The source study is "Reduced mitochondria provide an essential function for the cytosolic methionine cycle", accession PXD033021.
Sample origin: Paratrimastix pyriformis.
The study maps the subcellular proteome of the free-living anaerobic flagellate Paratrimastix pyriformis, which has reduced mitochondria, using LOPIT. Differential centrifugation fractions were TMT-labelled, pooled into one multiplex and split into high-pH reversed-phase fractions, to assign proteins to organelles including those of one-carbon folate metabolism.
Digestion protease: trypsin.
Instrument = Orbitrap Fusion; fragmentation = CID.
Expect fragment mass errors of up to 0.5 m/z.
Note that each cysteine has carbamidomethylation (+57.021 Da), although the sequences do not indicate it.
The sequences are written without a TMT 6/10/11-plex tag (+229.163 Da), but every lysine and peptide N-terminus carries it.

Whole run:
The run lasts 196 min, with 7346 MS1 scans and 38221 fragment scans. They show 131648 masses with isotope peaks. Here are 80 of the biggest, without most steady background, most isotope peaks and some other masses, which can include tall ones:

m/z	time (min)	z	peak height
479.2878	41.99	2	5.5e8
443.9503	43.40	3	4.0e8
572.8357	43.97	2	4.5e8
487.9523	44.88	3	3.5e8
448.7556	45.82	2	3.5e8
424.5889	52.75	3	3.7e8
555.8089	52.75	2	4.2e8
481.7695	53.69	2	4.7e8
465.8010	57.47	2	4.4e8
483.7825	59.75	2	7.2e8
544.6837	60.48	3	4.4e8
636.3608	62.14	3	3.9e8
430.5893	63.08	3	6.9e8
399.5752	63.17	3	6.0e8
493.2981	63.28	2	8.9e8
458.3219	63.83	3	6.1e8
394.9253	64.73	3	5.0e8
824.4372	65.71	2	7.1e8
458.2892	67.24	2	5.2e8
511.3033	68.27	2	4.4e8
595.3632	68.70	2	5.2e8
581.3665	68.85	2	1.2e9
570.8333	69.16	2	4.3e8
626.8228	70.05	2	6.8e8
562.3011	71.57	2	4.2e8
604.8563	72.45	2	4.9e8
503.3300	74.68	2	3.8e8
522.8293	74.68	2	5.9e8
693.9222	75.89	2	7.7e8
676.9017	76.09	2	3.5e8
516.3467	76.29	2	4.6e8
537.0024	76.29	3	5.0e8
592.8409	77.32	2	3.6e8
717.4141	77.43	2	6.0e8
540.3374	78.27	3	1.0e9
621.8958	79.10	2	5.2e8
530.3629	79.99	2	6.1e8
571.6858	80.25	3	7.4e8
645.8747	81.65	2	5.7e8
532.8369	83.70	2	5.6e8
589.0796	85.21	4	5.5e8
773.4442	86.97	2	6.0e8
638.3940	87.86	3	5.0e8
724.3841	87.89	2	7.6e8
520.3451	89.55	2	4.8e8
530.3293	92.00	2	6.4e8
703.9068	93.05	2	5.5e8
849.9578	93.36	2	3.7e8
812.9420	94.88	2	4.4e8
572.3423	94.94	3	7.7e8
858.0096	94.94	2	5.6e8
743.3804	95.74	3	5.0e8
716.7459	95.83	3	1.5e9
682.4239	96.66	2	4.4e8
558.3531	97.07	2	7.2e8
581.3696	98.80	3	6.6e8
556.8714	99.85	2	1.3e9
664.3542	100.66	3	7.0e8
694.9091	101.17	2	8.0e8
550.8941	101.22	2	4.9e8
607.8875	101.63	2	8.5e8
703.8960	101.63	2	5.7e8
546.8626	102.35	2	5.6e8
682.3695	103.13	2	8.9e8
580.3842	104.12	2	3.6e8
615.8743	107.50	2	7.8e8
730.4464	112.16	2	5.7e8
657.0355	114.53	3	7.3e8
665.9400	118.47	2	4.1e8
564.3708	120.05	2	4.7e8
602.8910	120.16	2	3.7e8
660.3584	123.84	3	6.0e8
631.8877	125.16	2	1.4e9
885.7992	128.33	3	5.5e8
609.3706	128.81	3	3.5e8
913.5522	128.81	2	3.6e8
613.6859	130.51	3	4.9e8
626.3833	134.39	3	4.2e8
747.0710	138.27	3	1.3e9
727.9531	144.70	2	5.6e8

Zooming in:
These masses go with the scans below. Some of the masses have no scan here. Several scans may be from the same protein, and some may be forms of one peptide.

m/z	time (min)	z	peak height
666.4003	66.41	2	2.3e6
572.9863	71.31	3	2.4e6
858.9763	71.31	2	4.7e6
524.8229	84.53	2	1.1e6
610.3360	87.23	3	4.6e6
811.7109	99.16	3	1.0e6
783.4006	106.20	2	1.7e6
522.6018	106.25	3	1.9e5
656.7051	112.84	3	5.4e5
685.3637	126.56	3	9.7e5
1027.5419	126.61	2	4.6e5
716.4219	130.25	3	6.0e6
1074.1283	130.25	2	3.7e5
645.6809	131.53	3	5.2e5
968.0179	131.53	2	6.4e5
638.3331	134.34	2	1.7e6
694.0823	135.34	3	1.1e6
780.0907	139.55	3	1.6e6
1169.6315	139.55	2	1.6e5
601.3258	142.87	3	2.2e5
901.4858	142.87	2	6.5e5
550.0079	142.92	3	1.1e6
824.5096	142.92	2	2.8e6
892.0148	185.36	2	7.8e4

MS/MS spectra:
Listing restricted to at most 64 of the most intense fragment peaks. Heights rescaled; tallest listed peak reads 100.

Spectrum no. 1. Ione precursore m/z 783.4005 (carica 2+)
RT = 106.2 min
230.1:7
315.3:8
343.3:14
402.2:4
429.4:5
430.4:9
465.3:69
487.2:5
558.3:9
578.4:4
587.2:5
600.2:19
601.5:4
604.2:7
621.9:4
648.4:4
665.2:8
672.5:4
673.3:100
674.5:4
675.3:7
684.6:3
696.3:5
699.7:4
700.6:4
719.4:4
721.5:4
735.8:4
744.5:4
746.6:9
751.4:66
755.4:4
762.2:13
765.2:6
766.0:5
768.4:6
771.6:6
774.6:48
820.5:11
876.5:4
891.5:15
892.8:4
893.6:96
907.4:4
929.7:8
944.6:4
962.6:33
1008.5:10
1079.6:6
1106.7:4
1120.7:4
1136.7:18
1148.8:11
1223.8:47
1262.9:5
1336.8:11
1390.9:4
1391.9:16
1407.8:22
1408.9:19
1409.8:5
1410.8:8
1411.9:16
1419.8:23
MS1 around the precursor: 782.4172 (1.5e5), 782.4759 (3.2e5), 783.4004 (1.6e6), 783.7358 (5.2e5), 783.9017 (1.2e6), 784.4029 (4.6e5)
Likeliest peptide: LSGADFAAWNER (almost certain, 99%)
Source protein: Phospholipid-transporting ATPase (PAPYR_2665, A0ABQ8URX3)
Assignments: 315.3 is a1 | 343.3 is b1 | 402.2 is a2 | 430.4 is b2 | 487.2 is b3 | 558.3 is b4 | 587.2 is y4-NH3 | 604.2 is y4 | 673.3 is b5 | 674.5 is b5 M+1 | 675.3 is y5 | 746.6 is y6 | 774.6 is precursor-H2O++ | 820.5 is b6 | 876.5 is y7-NH3 | 891.5 is b7 | 893.6 is y7 | 944.6 is b8-H2O | 962.6 is b8 | 1008.5 is y8 | 1079.6 is y9 | 1120.7 is a9 | 1136.7 is y10 | 1148.8 is b9 | 1223.8 is y11 | 1262.9 is b10 | 1391.9 is b11

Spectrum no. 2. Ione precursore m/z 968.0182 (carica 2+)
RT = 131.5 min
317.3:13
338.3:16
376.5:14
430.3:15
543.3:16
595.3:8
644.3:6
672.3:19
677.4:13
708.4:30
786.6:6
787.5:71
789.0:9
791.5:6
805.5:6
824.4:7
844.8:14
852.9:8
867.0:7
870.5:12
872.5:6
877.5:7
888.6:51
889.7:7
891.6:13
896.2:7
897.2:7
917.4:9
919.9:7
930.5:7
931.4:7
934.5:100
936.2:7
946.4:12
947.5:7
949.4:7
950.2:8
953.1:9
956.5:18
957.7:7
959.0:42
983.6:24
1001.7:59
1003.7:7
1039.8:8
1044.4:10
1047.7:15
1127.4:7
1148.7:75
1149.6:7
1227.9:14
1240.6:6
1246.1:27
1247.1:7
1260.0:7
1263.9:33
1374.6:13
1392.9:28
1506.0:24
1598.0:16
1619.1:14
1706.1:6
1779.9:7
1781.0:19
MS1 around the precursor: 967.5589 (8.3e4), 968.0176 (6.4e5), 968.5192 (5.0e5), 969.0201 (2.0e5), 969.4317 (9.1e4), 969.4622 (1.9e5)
Likeliest peptide: SLLEDTIPELQEYR (almost certain, 99%)
Source protein: U3 small nucleolar RNA-associated protein 6 (PAPYR_1408, A0ABQ8USW3)
Assignments: 317.3 is b1 | 338.3 is y2 | 430.3 is b2 | 543.3 is b3 | 595.3 is y4 | 644.3 is a4 | 672.3 is b4 | 708.4 is y5 | 787.5 is b5 | 870.5 is b6-H2O | 888.6 is b6 | 889.7 is b6 M+1 | 934.5 is y7 | 959.0 is precursor-H2O++ | 983.6 is b7-H2O | 1001.7 is b7 | 1047.7 is y8 | 1148.7 is y9 | 1149.6 is y9 M+1 | 1227.9 is b9 | 1263.9 is y10 | 1374.6 is y11-H2O | 1392.9 is y11 | 1506.0 is y12 | 1598.0 is b12 | 1619.1 is y13

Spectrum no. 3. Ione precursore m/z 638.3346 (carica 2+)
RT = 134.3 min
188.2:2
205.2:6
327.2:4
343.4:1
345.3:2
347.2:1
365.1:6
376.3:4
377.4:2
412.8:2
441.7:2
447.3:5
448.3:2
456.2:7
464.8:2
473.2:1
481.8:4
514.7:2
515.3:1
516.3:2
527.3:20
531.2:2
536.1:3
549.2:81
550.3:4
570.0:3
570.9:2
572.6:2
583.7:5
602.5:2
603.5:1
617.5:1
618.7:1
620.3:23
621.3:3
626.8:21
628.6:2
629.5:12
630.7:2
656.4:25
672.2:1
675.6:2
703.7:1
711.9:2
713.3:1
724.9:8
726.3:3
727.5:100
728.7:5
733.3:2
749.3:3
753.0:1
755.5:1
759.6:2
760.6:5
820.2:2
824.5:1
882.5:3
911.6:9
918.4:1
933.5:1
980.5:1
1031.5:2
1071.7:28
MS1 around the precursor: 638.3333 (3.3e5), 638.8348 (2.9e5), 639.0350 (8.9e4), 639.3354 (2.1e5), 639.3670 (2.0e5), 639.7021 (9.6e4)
Likeliest peptide: ILAEAPSCW (almost certain, 99%)
Source protein: U3 small nucleolar RNA-associated protein 6 (PAPYR_1408, A0ABQ8USW3)
Assignments: 205.2 is y1 | 365.1 is y2 | 456.2 is b2 | 527.3 is b3 | 549.2 is y4 | 550.3 is y4 M+1 | 620.3 is y5 | 621.3 is y5 M+1 | 629.5 is precursor-H2O++ | 656.4 is b4 | 727.5 is b5 | 749.3 is y6 | 911.6 is b7 | 1071.7 is b8

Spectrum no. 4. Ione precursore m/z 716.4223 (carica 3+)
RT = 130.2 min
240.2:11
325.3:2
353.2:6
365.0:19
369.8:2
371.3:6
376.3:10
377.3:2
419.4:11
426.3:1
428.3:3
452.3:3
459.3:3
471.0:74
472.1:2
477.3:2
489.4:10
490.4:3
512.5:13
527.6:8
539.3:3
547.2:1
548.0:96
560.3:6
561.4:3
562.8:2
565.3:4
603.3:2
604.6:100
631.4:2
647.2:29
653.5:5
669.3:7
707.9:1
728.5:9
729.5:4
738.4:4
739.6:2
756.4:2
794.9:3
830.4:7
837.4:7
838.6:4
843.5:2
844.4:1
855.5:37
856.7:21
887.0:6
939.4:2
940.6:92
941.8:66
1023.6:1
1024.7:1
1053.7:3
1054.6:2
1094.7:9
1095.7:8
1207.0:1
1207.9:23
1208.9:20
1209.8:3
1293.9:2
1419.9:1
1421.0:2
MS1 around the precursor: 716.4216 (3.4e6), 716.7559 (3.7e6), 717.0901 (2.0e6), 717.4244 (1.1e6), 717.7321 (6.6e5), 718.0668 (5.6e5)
Likeliest peptide: NDPISVPAALPDPAAIK (almost certain, 99%)
Source protein: AB-hydrolase YheT (PAPYR_4699, A0ABQ8UM90)
Assignments: 365.0 is y5++ | 376.3 is y1 | 377.3 is y1 M+1 | 428.3 is b6++ | 459.3 is b2 | 471.0 is y7++ | 489.4 is y2 | 490.4 is y2 M+1 | 512.5 is b8++ | 527.6 is y8++ | 548.0 is b9++ | 560.3 is y3 | 562.8 is y9++ | 604.6 is b10++ | 631.4 is y4 | 647.2 is y11++ | 669.3 is b4 | 728.5 is y5 | 729.5 is y5 M+1 | 738.4 is b5-H2O | 739.6 is b5-H2O M+1 | 756.4 is b5 | 837.4 is b6-H2O | 843.5 is y6 | 844.4 is y6 M+1 | 855.5 is b6 | 856.7 is b6 M+1 | 940.6 is y7 | 941.8 is y7 M+1 | 1023.6 is b8 | 1053.7 is y8 | 1054.6 is y8 M+1 | 1094.7 is b9 | 1207.9 is b10 | 1208.9 is b10 M+1

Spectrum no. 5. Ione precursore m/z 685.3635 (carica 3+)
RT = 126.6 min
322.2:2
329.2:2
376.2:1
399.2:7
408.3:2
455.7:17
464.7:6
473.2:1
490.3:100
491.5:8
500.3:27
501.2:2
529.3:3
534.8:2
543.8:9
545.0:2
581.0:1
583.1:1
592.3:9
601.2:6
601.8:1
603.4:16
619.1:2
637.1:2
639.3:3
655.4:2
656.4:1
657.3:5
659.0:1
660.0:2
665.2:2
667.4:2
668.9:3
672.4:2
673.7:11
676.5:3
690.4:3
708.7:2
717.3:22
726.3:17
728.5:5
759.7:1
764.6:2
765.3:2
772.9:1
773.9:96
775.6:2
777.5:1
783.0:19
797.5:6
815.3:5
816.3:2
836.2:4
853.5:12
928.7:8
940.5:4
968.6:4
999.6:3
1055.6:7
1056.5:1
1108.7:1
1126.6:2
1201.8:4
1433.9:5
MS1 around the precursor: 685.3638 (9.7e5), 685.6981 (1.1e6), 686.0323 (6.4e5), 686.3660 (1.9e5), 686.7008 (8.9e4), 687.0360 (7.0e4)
Likeliest peptide: EGLQASLASDYSIPAFR (almost certain, 99%)
Source protein: Phospholipid-transporting ATPase (PAPYR_2665, A0ABQ8URX3)
Assignments: 490.3 is y4 | 491.5 is y4 M+1 | 500.3 is b8++ | 529.3 is b3 | 534.8 is b9-H2O++ | 543.8 is b9++ | 592.3 is b10-H2O++ | 603.4 is y5 | 657.3 is b4 | 672.4 is y6-H2O | 673.7 is b11-H2O++ | 690.4 is y6 | 717.3 is b12-H2O++ | 726.3 is b12++ | 728.5 is b5 | 773.9 is b13-H2O++ | 783.0 is b13++ | 797.5 is b6-H2O | 853.5 is y7 | 928.7 is b7 | 940.5 is b16++ | 968.6 is y8 | 999.6 is b8 | 1055.6 is y9 | 1056.5 is y9 M+1 | 1126.6 is y10 | 1201.8 is b10

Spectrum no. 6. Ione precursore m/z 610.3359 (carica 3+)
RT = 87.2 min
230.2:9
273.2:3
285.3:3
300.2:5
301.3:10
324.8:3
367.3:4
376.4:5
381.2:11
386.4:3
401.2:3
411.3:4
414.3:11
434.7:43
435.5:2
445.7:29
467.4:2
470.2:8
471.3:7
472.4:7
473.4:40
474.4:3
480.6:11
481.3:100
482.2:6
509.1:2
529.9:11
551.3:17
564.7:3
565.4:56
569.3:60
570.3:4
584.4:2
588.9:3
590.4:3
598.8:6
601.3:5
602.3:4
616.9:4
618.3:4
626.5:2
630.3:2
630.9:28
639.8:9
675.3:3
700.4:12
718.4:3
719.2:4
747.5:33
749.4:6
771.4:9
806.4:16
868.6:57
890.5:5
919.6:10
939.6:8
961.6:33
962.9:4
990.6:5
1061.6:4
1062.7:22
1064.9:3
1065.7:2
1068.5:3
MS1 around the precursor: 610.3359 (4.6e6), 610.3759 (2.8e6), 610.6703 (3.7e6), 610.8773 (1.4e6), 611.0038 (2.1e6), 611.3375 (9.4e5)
Likeliest peptide: LHAPLEAPAMPAPER (almost certain, 99%)
Source protein: U3 small nucleolar RNA-associated protein 6 (PAPYR_1408, A0ABQ8USW3)
Assignments: 381.2 is b5++ | 386.4 is y7++ | 401.2 is y3 | 434.7 is y8++ | 445.7 is b6++ | 470.2 is y9++ | 480.6 is b2 | 481.3 is b7++ | 529.9 is b8++ | 551.3 is b3 or y5-H2O | 565.4 is b9++ | 569.3 is y5 | 570.3 is y5 M+1 | 630.9 is b10++ or y12-H2O++ | 639.8 is y12++ | 675.3 is y13++ | 700.4 is y6 | 771.4 is y7 | 868.6 is y8 | 890.5 is b6 | 939.6 is y9 | 961.6 is b7 | 1068.5 is y10

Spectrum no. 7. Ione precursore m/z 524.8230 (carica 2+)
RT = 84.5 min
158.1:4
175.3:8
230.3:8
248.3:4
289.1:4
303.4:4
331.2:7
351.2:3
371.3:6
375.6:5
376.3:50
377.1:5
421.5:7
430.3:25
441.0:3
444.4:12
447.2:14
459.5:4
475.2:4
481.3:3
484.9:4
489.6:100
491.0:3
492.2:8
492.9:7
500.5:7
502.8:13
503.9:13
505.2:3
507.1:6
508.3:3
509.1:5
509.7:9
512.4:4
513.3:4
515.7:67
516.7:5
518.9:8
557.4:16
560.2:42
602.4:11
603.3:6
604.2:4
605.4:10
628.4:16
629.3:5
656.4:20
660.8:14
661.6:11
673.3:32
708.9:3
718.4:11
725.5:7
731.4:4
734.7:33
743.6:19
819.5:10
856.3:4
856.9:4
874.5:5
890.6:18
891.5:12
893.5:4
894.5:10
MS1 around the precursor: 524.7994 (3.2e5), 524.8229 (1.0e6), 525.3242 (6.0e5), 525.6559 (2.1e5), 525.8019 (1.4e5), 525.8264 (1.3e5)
Likeliest peptide: TLIVSMR (almost certain, 99%)
Source protein: Phospholipid-transporting ATPase (PAPYR_2665, A0ABQ8URX3)
Assignments: 158.1 is y1-NH3 | 175.3 is y1 | 289.1 is y2-NH3 | 331.2 is b1 | 444.4 is b2 | 475.2 is y4-NH3 | 492.2 is y4 | 515.7 is precursor-H2O++ | 557.4 is b3 | 605.4 is y5 | 656.4 is b4 | 718.4 is y6 | 725.5 is b5-H2O | 743.6 is b5 | 874.5 is b6

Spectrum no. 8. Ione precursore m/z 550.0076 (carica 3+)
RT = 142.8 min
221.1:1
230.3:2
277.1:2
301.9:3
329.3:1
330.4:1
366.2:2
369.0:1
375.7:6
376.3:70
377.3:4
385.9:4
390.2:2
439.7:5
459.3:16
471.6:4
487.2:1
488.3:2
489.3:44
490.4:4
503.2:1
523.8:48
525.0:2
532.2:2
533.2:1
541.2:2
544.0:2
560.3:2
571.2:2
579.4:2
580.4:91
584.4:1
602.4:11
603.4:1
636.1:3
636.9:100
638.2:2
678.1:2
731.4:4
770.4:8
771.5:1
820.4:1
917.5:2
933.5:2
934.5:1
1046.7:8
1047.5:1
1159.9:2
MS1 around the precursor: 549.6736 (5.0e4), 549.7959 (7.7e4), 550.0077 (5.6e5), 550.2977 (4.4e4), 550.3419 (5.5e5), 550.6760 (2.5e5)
Likeliest peptide: SSVGPLFELLK (almost certain, 99%)
Source protein: U3 small nucleolar RNA-associated protein 6 (PAPYR_1408, A0ABQ8USW3)
Assignments: 301.9 is y3++ | 376.3 is y1 | 377.3 is y1 M+1 | 385.9 is b6++ | 439.7 is y5++ | 459.3 is b7++ | 489.3 is y2 | 490.4 is y2 M+1 | 523.8 is b8++ | 580.4 is b9++ | 602.4 is y3 | 603.4 is y3 M+1 | 636.9 is b10++ | 731.4 is y4 | 770.4 is b6 | 771.5 is b6 M+1 | 917.5 is b7 | 1046.7 is b8 | 1047.5 is b8 M+1

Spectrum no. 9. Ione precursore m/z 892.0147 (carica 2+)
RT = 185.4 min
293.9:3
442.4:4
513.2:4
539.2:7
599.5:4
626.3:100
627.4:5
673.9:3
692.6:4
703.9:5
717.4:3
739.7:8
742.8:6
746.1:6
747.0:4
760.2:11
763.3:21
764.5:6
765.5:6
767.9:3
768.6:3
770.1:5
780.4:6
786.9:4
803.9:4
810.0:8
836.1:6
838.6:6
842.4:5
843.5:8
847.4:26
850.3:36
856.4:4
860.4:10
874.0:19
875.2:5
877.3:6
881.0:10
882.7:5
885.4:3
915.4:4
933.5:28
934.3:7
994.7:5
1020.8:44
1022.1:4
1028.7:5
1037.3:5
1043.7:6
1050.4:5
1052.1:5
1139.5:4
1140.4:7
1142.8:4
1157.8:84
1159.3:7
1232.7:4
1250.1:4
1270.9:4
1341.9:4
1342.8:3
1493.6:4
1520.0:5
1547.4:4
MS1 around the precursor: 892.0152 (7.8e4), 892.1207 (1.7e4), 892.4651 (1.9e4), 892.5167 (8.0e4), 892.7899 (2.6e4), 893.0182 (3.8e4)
Likeliest peptide: LVALPPLSPDLFNSA (highly likely, 90%)
Source protein: U3 small nucleolar RNA-associated protein 6 (PAPYR_1408, A0ABQ8USW3)
Assignments: 442.4 is b2 | 513.2 is b3 | 626.3 is b4 | 627.4 is b4 M+1 | 763.3 is y7 | 764.5 is y7 M+1 | 850.3 is y8 | 933.5 is b7 | 1020.8 is b8 | 1139.5 is y11-H2O | 1140.4 is y11-NH3 | 1157.8 is y11 | 1232.7 is b10

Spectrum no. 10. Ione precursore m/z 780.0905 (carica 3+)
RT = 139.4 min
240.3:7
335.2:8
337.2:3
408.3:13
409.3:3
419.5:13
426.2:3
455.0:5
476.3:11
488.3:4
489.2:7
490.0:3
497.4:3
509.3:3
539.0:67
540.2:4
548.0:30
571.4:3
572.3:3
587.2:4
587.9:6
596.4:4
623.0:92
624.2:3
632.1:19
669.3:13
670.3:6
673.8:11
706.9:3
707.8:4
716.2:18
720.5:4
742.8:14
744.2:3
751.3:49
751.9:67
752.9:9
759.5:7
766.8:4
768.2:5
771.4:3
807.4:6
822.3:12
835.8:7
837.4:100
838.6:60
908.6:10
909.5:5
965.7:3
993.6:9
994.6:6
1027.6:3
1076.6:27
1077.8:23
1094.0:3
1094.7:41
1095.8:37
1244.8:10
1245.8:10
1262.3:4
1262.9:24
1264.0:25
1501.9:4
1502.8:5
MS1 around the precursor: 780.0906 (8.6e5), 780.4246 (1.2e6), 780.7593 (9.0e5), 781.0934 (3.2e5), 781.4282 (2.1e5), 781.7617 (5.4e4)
Likeliest peptide: FVPFSWTPAPAAPAPPSAAAR (almost certain, 99%)
Source protein: U3 small nucleolar RNA-associated protein 6 (PAPYR_1408, A0ABQ8USW3)
Assignments: 335.2 is y7++ | 419.5 is y9++ | 455.0 is y10++ | 476.3 is b2 | 539.0 is y12++ | 548.0 is b7++ | 572.3 is y6 | 623.0 is y14++ | 632.1 is b9++ | 669.3 is y7 | 670.3 is y7 M+1 | 673.8 is y15++ | 706.9 is b11-H2O++ | 716.2 is b11++ | 720.5 is b4 | 742.8 is b12-H2O++ | 751.3 is b12++ | 766.8 is y16++ | 807.4 is b5 | 835.8 is b14++ | 837.4 is y9 | 838.6 is y9 M+1 | 908.6 is y10 | 909.5 is y10 M+1 | 993.6 is b6 | 994.6 is b6 M+1 | 1076.6 is y12 | 1077.8 is y12 M+1 | 1094.7 is b7 | 1244.8 is y14 | 1245.8 is y14 M+1 | 1262.9 is b9 | 1501.9 is b12

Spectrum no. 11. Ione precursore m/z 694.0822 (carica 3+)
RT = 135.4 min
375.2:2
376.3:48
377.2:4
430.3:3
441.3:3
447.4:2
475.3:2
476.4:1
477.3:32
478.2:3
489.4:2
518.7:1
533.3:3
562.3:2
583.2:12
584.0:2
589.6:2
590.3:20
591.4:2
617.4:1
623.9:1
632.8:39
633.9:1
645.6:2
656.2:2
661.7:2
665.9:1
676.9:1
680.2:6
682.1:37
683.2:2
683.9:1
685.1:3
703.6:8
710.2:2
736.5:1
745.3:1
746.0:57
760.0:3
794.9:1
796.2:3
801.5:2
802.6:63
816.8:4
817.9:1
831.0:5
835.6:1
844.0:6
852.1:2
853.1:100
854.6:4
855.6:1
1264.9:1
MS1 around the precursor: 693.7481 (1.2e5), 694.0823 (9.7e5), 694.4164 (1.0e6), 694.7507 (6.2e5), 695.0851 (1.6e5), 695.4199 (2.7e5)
Likeliest peptide: LSPPPEADEVLIITK (almost certain, 99%)
Source protein: Phospholipid-transporting ATPase (PAPYR_2665, A0ABQ8URX3)
Assignments: 376.3 is y1 | 377.2 is y1 M+1 | 430.3 is b2 | 477.3 is y2 | 478.2 is y2 M+1 | 583.2 is b9++ | 590.3 is y3 | 591.4 is y3 M+1 | 632.8 is b10++ | 703.6 is y4 | 746.0 is b12++ | 802.6 is b13++ | 844.0 is b14-H2O++ | 853.1 is b14++

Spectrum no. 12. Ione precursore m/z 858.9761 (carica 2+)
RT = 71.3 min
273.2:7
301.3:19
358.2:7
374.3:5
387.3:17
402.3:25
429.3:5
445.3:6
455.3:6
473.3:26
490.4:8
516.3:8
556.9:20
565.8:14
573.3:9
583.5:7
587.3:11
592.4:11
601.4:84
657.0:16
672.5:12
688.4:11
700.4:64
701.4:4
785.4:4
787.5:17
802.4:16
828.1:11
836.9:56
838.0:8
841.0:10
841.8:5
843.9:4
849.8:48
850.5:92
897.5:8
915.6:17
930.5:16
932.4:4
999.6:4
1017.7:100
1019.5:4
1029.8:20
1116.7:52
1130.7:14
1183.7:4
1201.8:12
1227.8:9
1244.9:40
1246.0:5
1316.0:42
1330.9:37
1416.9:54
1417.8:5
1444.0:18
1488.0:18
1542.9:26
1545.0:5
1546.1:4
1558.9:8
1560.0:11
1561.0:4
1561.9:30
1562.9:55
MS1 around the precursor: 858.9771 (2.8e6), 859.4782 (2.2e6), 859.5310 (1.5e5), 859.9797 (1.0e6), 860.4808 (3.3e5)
Likeliest peptide: ATAQVSQNTAELVR (almost certain, 99%)
Source protein: U3 small nucleolar RNA-associated protein 6 (PAPYR_1408, A0ABQ8USW3)
Assignments: 273.2 is a1 | 301.3 is b1 | 374.3 is a2 | 387.3 is y3 | 402.3 is b2 | 445.3 is a3 | 455.3 is b3-H2O | 473.3 is b3 | 516.3 is y4 | 573.3 is a4 | 583.5 is b4-H2O | 587.3 is y5 | 601.4 is b4 | 672.5 is a5 | 688.4 is y6 | 700.4 is b5 | 701.4 is b5 M+1 | 785.4 is y7-NH3 | 787.5 is b6 | 802.4 is y7 | 850.5 is precursor-H2O++ | 897.5 is b7-H2O | 915.6 is b7 | 930.5 is y8 | 999.6 is y9-H2O | 1017.7 is y9 | 1029.8 is b8 | 1116.7 is y10 | 1130.7 is b9 | 1183.7 is b10-H2O | 1201.8 is b10 | 1227.8 is y11-NH3 | 1244.9 is y11 | 1246.0 is y11 M+1 | 1316.0 is y12 | 1330.9 is b11 | 1416.9 is y13 | 1417.8 is y13 M+1 | 1444.0 is b12 | 1542.9 is b13

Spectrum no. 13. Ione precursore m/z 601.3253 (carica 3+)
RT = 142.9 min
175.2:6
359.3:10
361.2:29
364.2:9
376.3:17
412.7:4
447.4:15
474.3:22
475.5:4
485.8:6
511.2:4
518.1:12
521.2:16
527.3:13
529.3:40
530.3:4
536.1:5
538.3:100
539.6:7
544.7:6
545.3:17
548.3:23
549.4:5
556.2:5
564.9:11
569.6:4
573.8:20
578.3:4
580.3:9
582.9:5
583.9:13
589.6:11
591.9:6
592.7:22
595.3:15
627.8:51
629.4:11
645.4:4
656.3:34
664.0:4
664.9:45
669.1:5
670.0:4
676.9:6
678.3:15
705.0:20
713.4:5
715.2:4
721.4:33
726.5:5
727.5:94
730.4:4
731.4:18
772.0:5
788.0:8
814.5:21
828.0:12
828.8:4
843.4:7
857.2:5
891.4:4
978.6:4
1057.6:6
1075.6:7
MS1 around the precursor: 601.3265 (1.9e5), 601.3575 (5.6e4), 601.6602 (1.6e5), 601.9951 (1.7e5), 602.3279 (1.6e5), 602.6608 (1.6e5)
Relative to scan 3, this peptide measures about 526.30 Da heavier. Shared peaks include scan 3's b4 and b5. Moved by the same mass: scan 3's y1 to 731.4 (y5 here), y2 to 891.4 (y6 here), y4 to 1075.6 (y8 here).
Likeliest peptide: ILAEAPSCWALWR (almost certain, 99%)
Source protein: U3 small nucleolar RNA-associated protein 6 (PAPYR_1408, A0ABQ8USW3)
Assignments: 175.2 is y1 | 361.2 is y2 | 364.2 is b5++ | 412.7 is b6++ | 447.4 is b7-H2O++ | 474.3 is y3 | 475.5 is y3 M+1 | 529.3 is y8-H2O++ | 538.3 is y8++ | 545.3 is y4 | 564.9 is y9-H2O++ | 573.8 is y9++ | 629.4 is b9++ or y10-H2O++ | 656.3 is b4 | 664.9 is b10++ | 713.4 is y5-H2O | 721.4 is b11++ | 727.5 is b5 | 730.4 is y12++ | 731.4 is y5 | 814.5 is b12++ | 891.4 is y6 | 978.6 is y7 | 1057.6 is y8-H2O | 1075.6 is y8

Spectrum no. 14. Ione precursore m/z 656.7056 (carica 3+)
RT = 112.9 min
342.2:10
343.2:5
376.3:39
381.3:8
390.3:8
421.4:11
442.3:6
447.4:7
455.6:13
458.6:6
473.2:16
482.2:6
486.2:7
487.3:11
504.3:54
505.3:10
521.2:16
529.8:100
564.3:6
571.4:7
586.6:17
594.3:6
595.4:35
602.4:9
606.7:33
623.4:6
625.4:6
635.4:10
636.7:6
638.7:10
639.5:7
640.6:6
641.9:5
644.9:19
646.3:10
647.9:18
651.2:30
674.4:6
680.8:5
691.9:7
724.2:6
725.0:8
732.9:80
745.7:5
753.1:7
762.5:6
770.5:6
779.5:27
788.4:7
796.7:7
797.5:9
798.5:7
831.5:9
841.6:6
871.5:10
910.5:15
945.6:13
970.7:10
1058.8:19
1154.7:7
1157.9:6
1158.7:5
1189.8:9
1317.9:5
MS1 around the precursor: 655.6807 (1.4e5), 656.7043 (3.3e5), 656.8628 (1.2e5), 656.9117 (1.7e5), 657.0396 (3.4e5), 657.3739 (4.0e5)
Likeliest peptide: TGTLTQNLMQFQK (almost certain, 99%)
Source protein: Phospholipid-transporting ATPase (PAPYR_2665, A0ABQ8URX3)
Assignments: 376.3 is y1 | 390.3 is y4++ | 473.2 is b7++ | 487.3 is y2-NH3 | 504.3 is y2 | 505.3 is y2 M+1 | 529.8 is b8++ | 595.4 is b9++ | 602.4 is b4 | 732.9 is b11++ | 762.5 is y4-NH3 | 779.5 is y4 | 831.5 is b6 | 910.5 is y5 | 945.6 is b7

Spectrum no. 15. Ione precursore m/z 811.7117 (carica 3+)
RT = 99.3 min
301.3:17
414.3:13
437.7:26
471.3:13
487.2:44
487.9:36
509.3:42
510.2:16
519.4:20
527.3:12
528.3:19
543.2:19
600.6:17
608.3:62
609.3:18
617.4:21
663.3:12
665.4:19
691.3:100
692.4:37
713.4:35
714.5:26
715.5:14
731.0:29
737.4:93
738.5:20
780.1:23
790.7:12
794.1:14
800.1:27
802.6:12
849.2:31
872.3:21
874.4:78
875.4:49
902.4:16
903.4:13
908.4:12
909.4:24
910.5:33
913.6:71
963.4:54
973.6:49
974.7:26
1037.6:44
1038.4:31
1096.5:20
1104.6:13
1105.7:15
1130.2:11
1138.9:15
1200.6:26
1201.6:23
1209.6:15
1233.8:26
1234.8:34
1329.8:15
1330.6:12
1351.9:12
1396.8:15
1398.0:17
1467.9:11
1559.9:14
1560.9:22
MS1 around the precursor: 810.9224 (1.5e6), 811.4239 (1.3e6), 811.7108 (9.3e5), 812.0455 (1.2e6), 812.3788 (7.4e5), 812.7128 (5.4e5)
Likeliest peptide: LQGYPNAMEYYHEVSCSR (almost certain, 99%)
Source protein: AB-hydrolase YheT (PAPYR_4699, A0ABQ8UM90)
Assignments: 437.7 is y7++ | 471.3 is b2 | 487.9 is y11+++ | 509.3 is y4 | 510.2 is y4 M+1 | 519.4 is y8++ | 528.3 is b3 | 608.3 is y5 | 609.3 is y5 M+1 | 617.4 is b9++ | 665.4 is y10++ | 691.3 is b4 | 692.4 is b4 M+1 | 731.0 is y11++ | 737.4 is y6 | 738.5 is y6 M+1 | 849.2 is b12++ | 872.3 is y14++ | 874.4 is y7 | 875.4 is y7 M+1 | 913.6 is b13++ | 963.4 is b14++ | 973.6 is b7 | 974.7 is b7 M+1 | 1037.6 is y8 | 1038.4 is y8 M+1 | 1104.6 is b8 | 1130.2 is b17++ | 1200.6 is y9 | 1201.6 is y9 M+1 | 1233.8 is b9 | 1396.8 is b10 | 1559.9 is b11

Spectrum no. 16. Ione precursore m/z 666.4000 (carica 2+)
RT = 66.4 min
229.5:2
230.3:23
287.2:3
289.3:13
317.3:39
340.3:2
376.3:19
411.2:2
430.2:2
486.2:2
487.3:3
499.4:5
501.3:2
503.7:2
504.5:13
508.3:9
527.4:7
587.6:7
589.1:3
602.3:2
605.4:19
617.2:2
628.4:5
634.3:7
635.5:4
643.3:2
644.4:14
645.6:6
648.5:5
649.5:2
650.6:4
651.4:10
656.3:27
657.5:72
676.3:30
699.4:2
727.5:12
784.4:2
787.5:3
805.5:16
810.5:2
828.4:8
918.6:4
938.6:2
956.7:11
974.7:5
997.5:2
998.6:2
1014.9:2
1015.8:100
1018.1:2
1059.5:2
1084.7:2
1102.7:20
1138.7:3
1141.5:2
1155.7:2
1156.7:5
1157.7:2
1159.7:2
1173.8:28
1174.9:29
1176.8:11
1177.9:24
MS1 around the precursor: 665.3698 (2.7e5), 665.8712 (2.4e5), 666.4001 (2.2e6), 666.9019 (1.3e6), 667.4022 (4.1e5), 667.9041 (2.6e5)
Likeliest peptide: SPLEATQK (almost certain, 99%)
Source protein: Phospholipid-transporting ATPase (PAPYR_2665, A0ABQ8URX3)
Assignments: 289.3 is a1 | 317.3 is b1 | 376.3 is y1 | 487.3 is y2-NH3 | 499.4 is a3 | 504.5 is y2 | 508.3 is y7++ | 527.4 is b3 | 605.4 is y3 | 628.4 is a4 | 656.3 is b4 | 657.5 is precursor-H2O++ | 676.3 is y4 | 699.4 is a5 | 727.5 is b5 | 787.5 is y5-H2O | 805.5 is y5 | 810.5 is b6-H2O | 828.4 is b6 | 918.6 is y6 | 938.6 is b7-H2O | 956.7 is b7 | 998.6 is y7-NH3 | 1015.8 is y7

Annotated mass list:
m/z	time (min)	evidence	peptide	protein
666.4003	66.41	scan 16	SPLEATQK	Phospholipid-transporting ATPase (A0ABQ8URX3)
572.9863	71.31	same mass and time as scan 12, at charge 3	ATAQVSQNTAELVR	U3 small nucleolar RNA-associated protein 6 (A0ABQ8USW3)
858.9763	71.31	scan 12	ATAQVSQNTAELVR	U3 small nucleolar RNA-associated protein 6 (A0ABQ8USW3)
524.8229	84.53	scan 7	TLIVSMR	Phospholipid-transporting ATPase (A0ABQ8URX3)
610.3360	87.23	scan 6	LHAPLEAPAMPAPER	U3 small nucleolar RNA-associated protein 6 (A0ABQ8USW3)
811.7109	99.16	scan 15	LQGYPNAMEYYHEVSCSR	AB-hydrolase YheT (A0ABQ8UM90)
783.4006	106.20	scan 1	LSGADFAAWNER	Phospholipid-transporting ATPase (A0ABQ8URX3)
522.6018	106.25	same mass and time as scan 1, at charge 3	LSGADFAAWNER	Phospholipid-transporting ATPase (A0ABQ8URX3)
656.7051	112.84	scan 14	TGTLTQNLMQFQK	Phospholipid-transporting ATPase (A0ABQ8URX3)
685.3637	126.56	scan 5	EGLQASLASDYSIPAFR	Phospholipid-transporting ATPase (A0ABQ8URX3)
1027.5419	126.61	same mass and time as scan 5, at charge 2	EGLQASLASDYSIPAFR	Phospholipid-transporting ATPase (A0ABQ8URX3)
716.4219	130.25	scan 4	NDPISVPAALPDPAAIK	AB-hydrolase YheT (A0ABQ8UM90)
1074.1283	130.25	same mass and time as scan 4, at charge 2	NDPISVPAALPDPAAIK	AB-hydrolase YheT (A0ABQ8UM90)
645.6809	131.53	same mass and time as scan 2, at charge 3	SLLEDTIPELQEYR	U3 small nucleolar RNA-associated protein 6 (A0ABQ8USW3)
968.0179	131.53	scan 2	SLLEDTIPELQEYR	U3 small nucleolar RNA-associated protein 6 (A0ABQ8USW3)
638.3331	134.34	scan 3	ILAEAPSCW	U3 small nucleolar RNA-associated protein 6 (A0ABQ8USW3)
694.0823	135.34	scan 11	LSPPPEADEVLIITK	Phospholipid-transporting ATPase (A0ABQ8URX3)
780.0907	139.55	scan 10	FVPFSWTPAPAAPAPPSAAAR	U3 small nucleolar RNA-associated protein 6 (A0ABQ8USW3)
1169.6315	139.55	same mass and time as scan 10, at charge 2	FVPFSWTPAPAAPAPPSAAAR	U3 small nucleolar RNA-associated protein 6 (A0ABQ8USW3)
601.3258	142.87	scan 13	ILAEAPSCWALWR	U3 small nucleolar RNA-associated protein 6 (A0ABQ8USW3)
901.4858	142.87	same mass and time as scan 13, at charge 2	ILAEAPSCWALWR	U3 small nucleolar RNA-associated protein 6 (A0ABQ8USW3)
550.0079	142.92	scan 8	SSVGPLFELLK	U3 small nucleolar RNA-associated protein 6 (A0ABQ8USW3)
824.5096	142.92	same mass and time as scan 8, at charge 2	SSVGPLFELLK	U3 small nucleolar RNA-associated protein 6 (A0ABQ8USW3)
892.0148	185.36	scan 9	LVALPPLSPDLFNSA	U3 small nucleolar RNA-associated protein 6 (A0ABQ8USW3)

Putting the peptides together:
- Scans 1, 5, 7, 11, 14 and 16: 6 peptides of Phospholipid-transporting ATPase (PAPYR_2665, A0ABQ8URX3). These scans cover residues 160-167, 419-431, 597-611, 645-651, 653-664 and 888-904 of its 1181 residues.
- Scans 2, 3, 6, 8, 9, 10, 12 and 13: 8 peptides of U3 small nucleolar RNA-associated protein 6 (PAPYR_1408, A0ABQ8USW3). These scans cover residues 7-20, 410-424, 500-512, 673-683, 722-736, 849-862 and 891-911 of its 1000 residues.
- Scans 4 and 15: 2 peptides of AB-hydrolase YheT (PAPYR_4699, A0ABQ8UM90). These scans cover residues 304-321 and 337-353 of its 391 residues.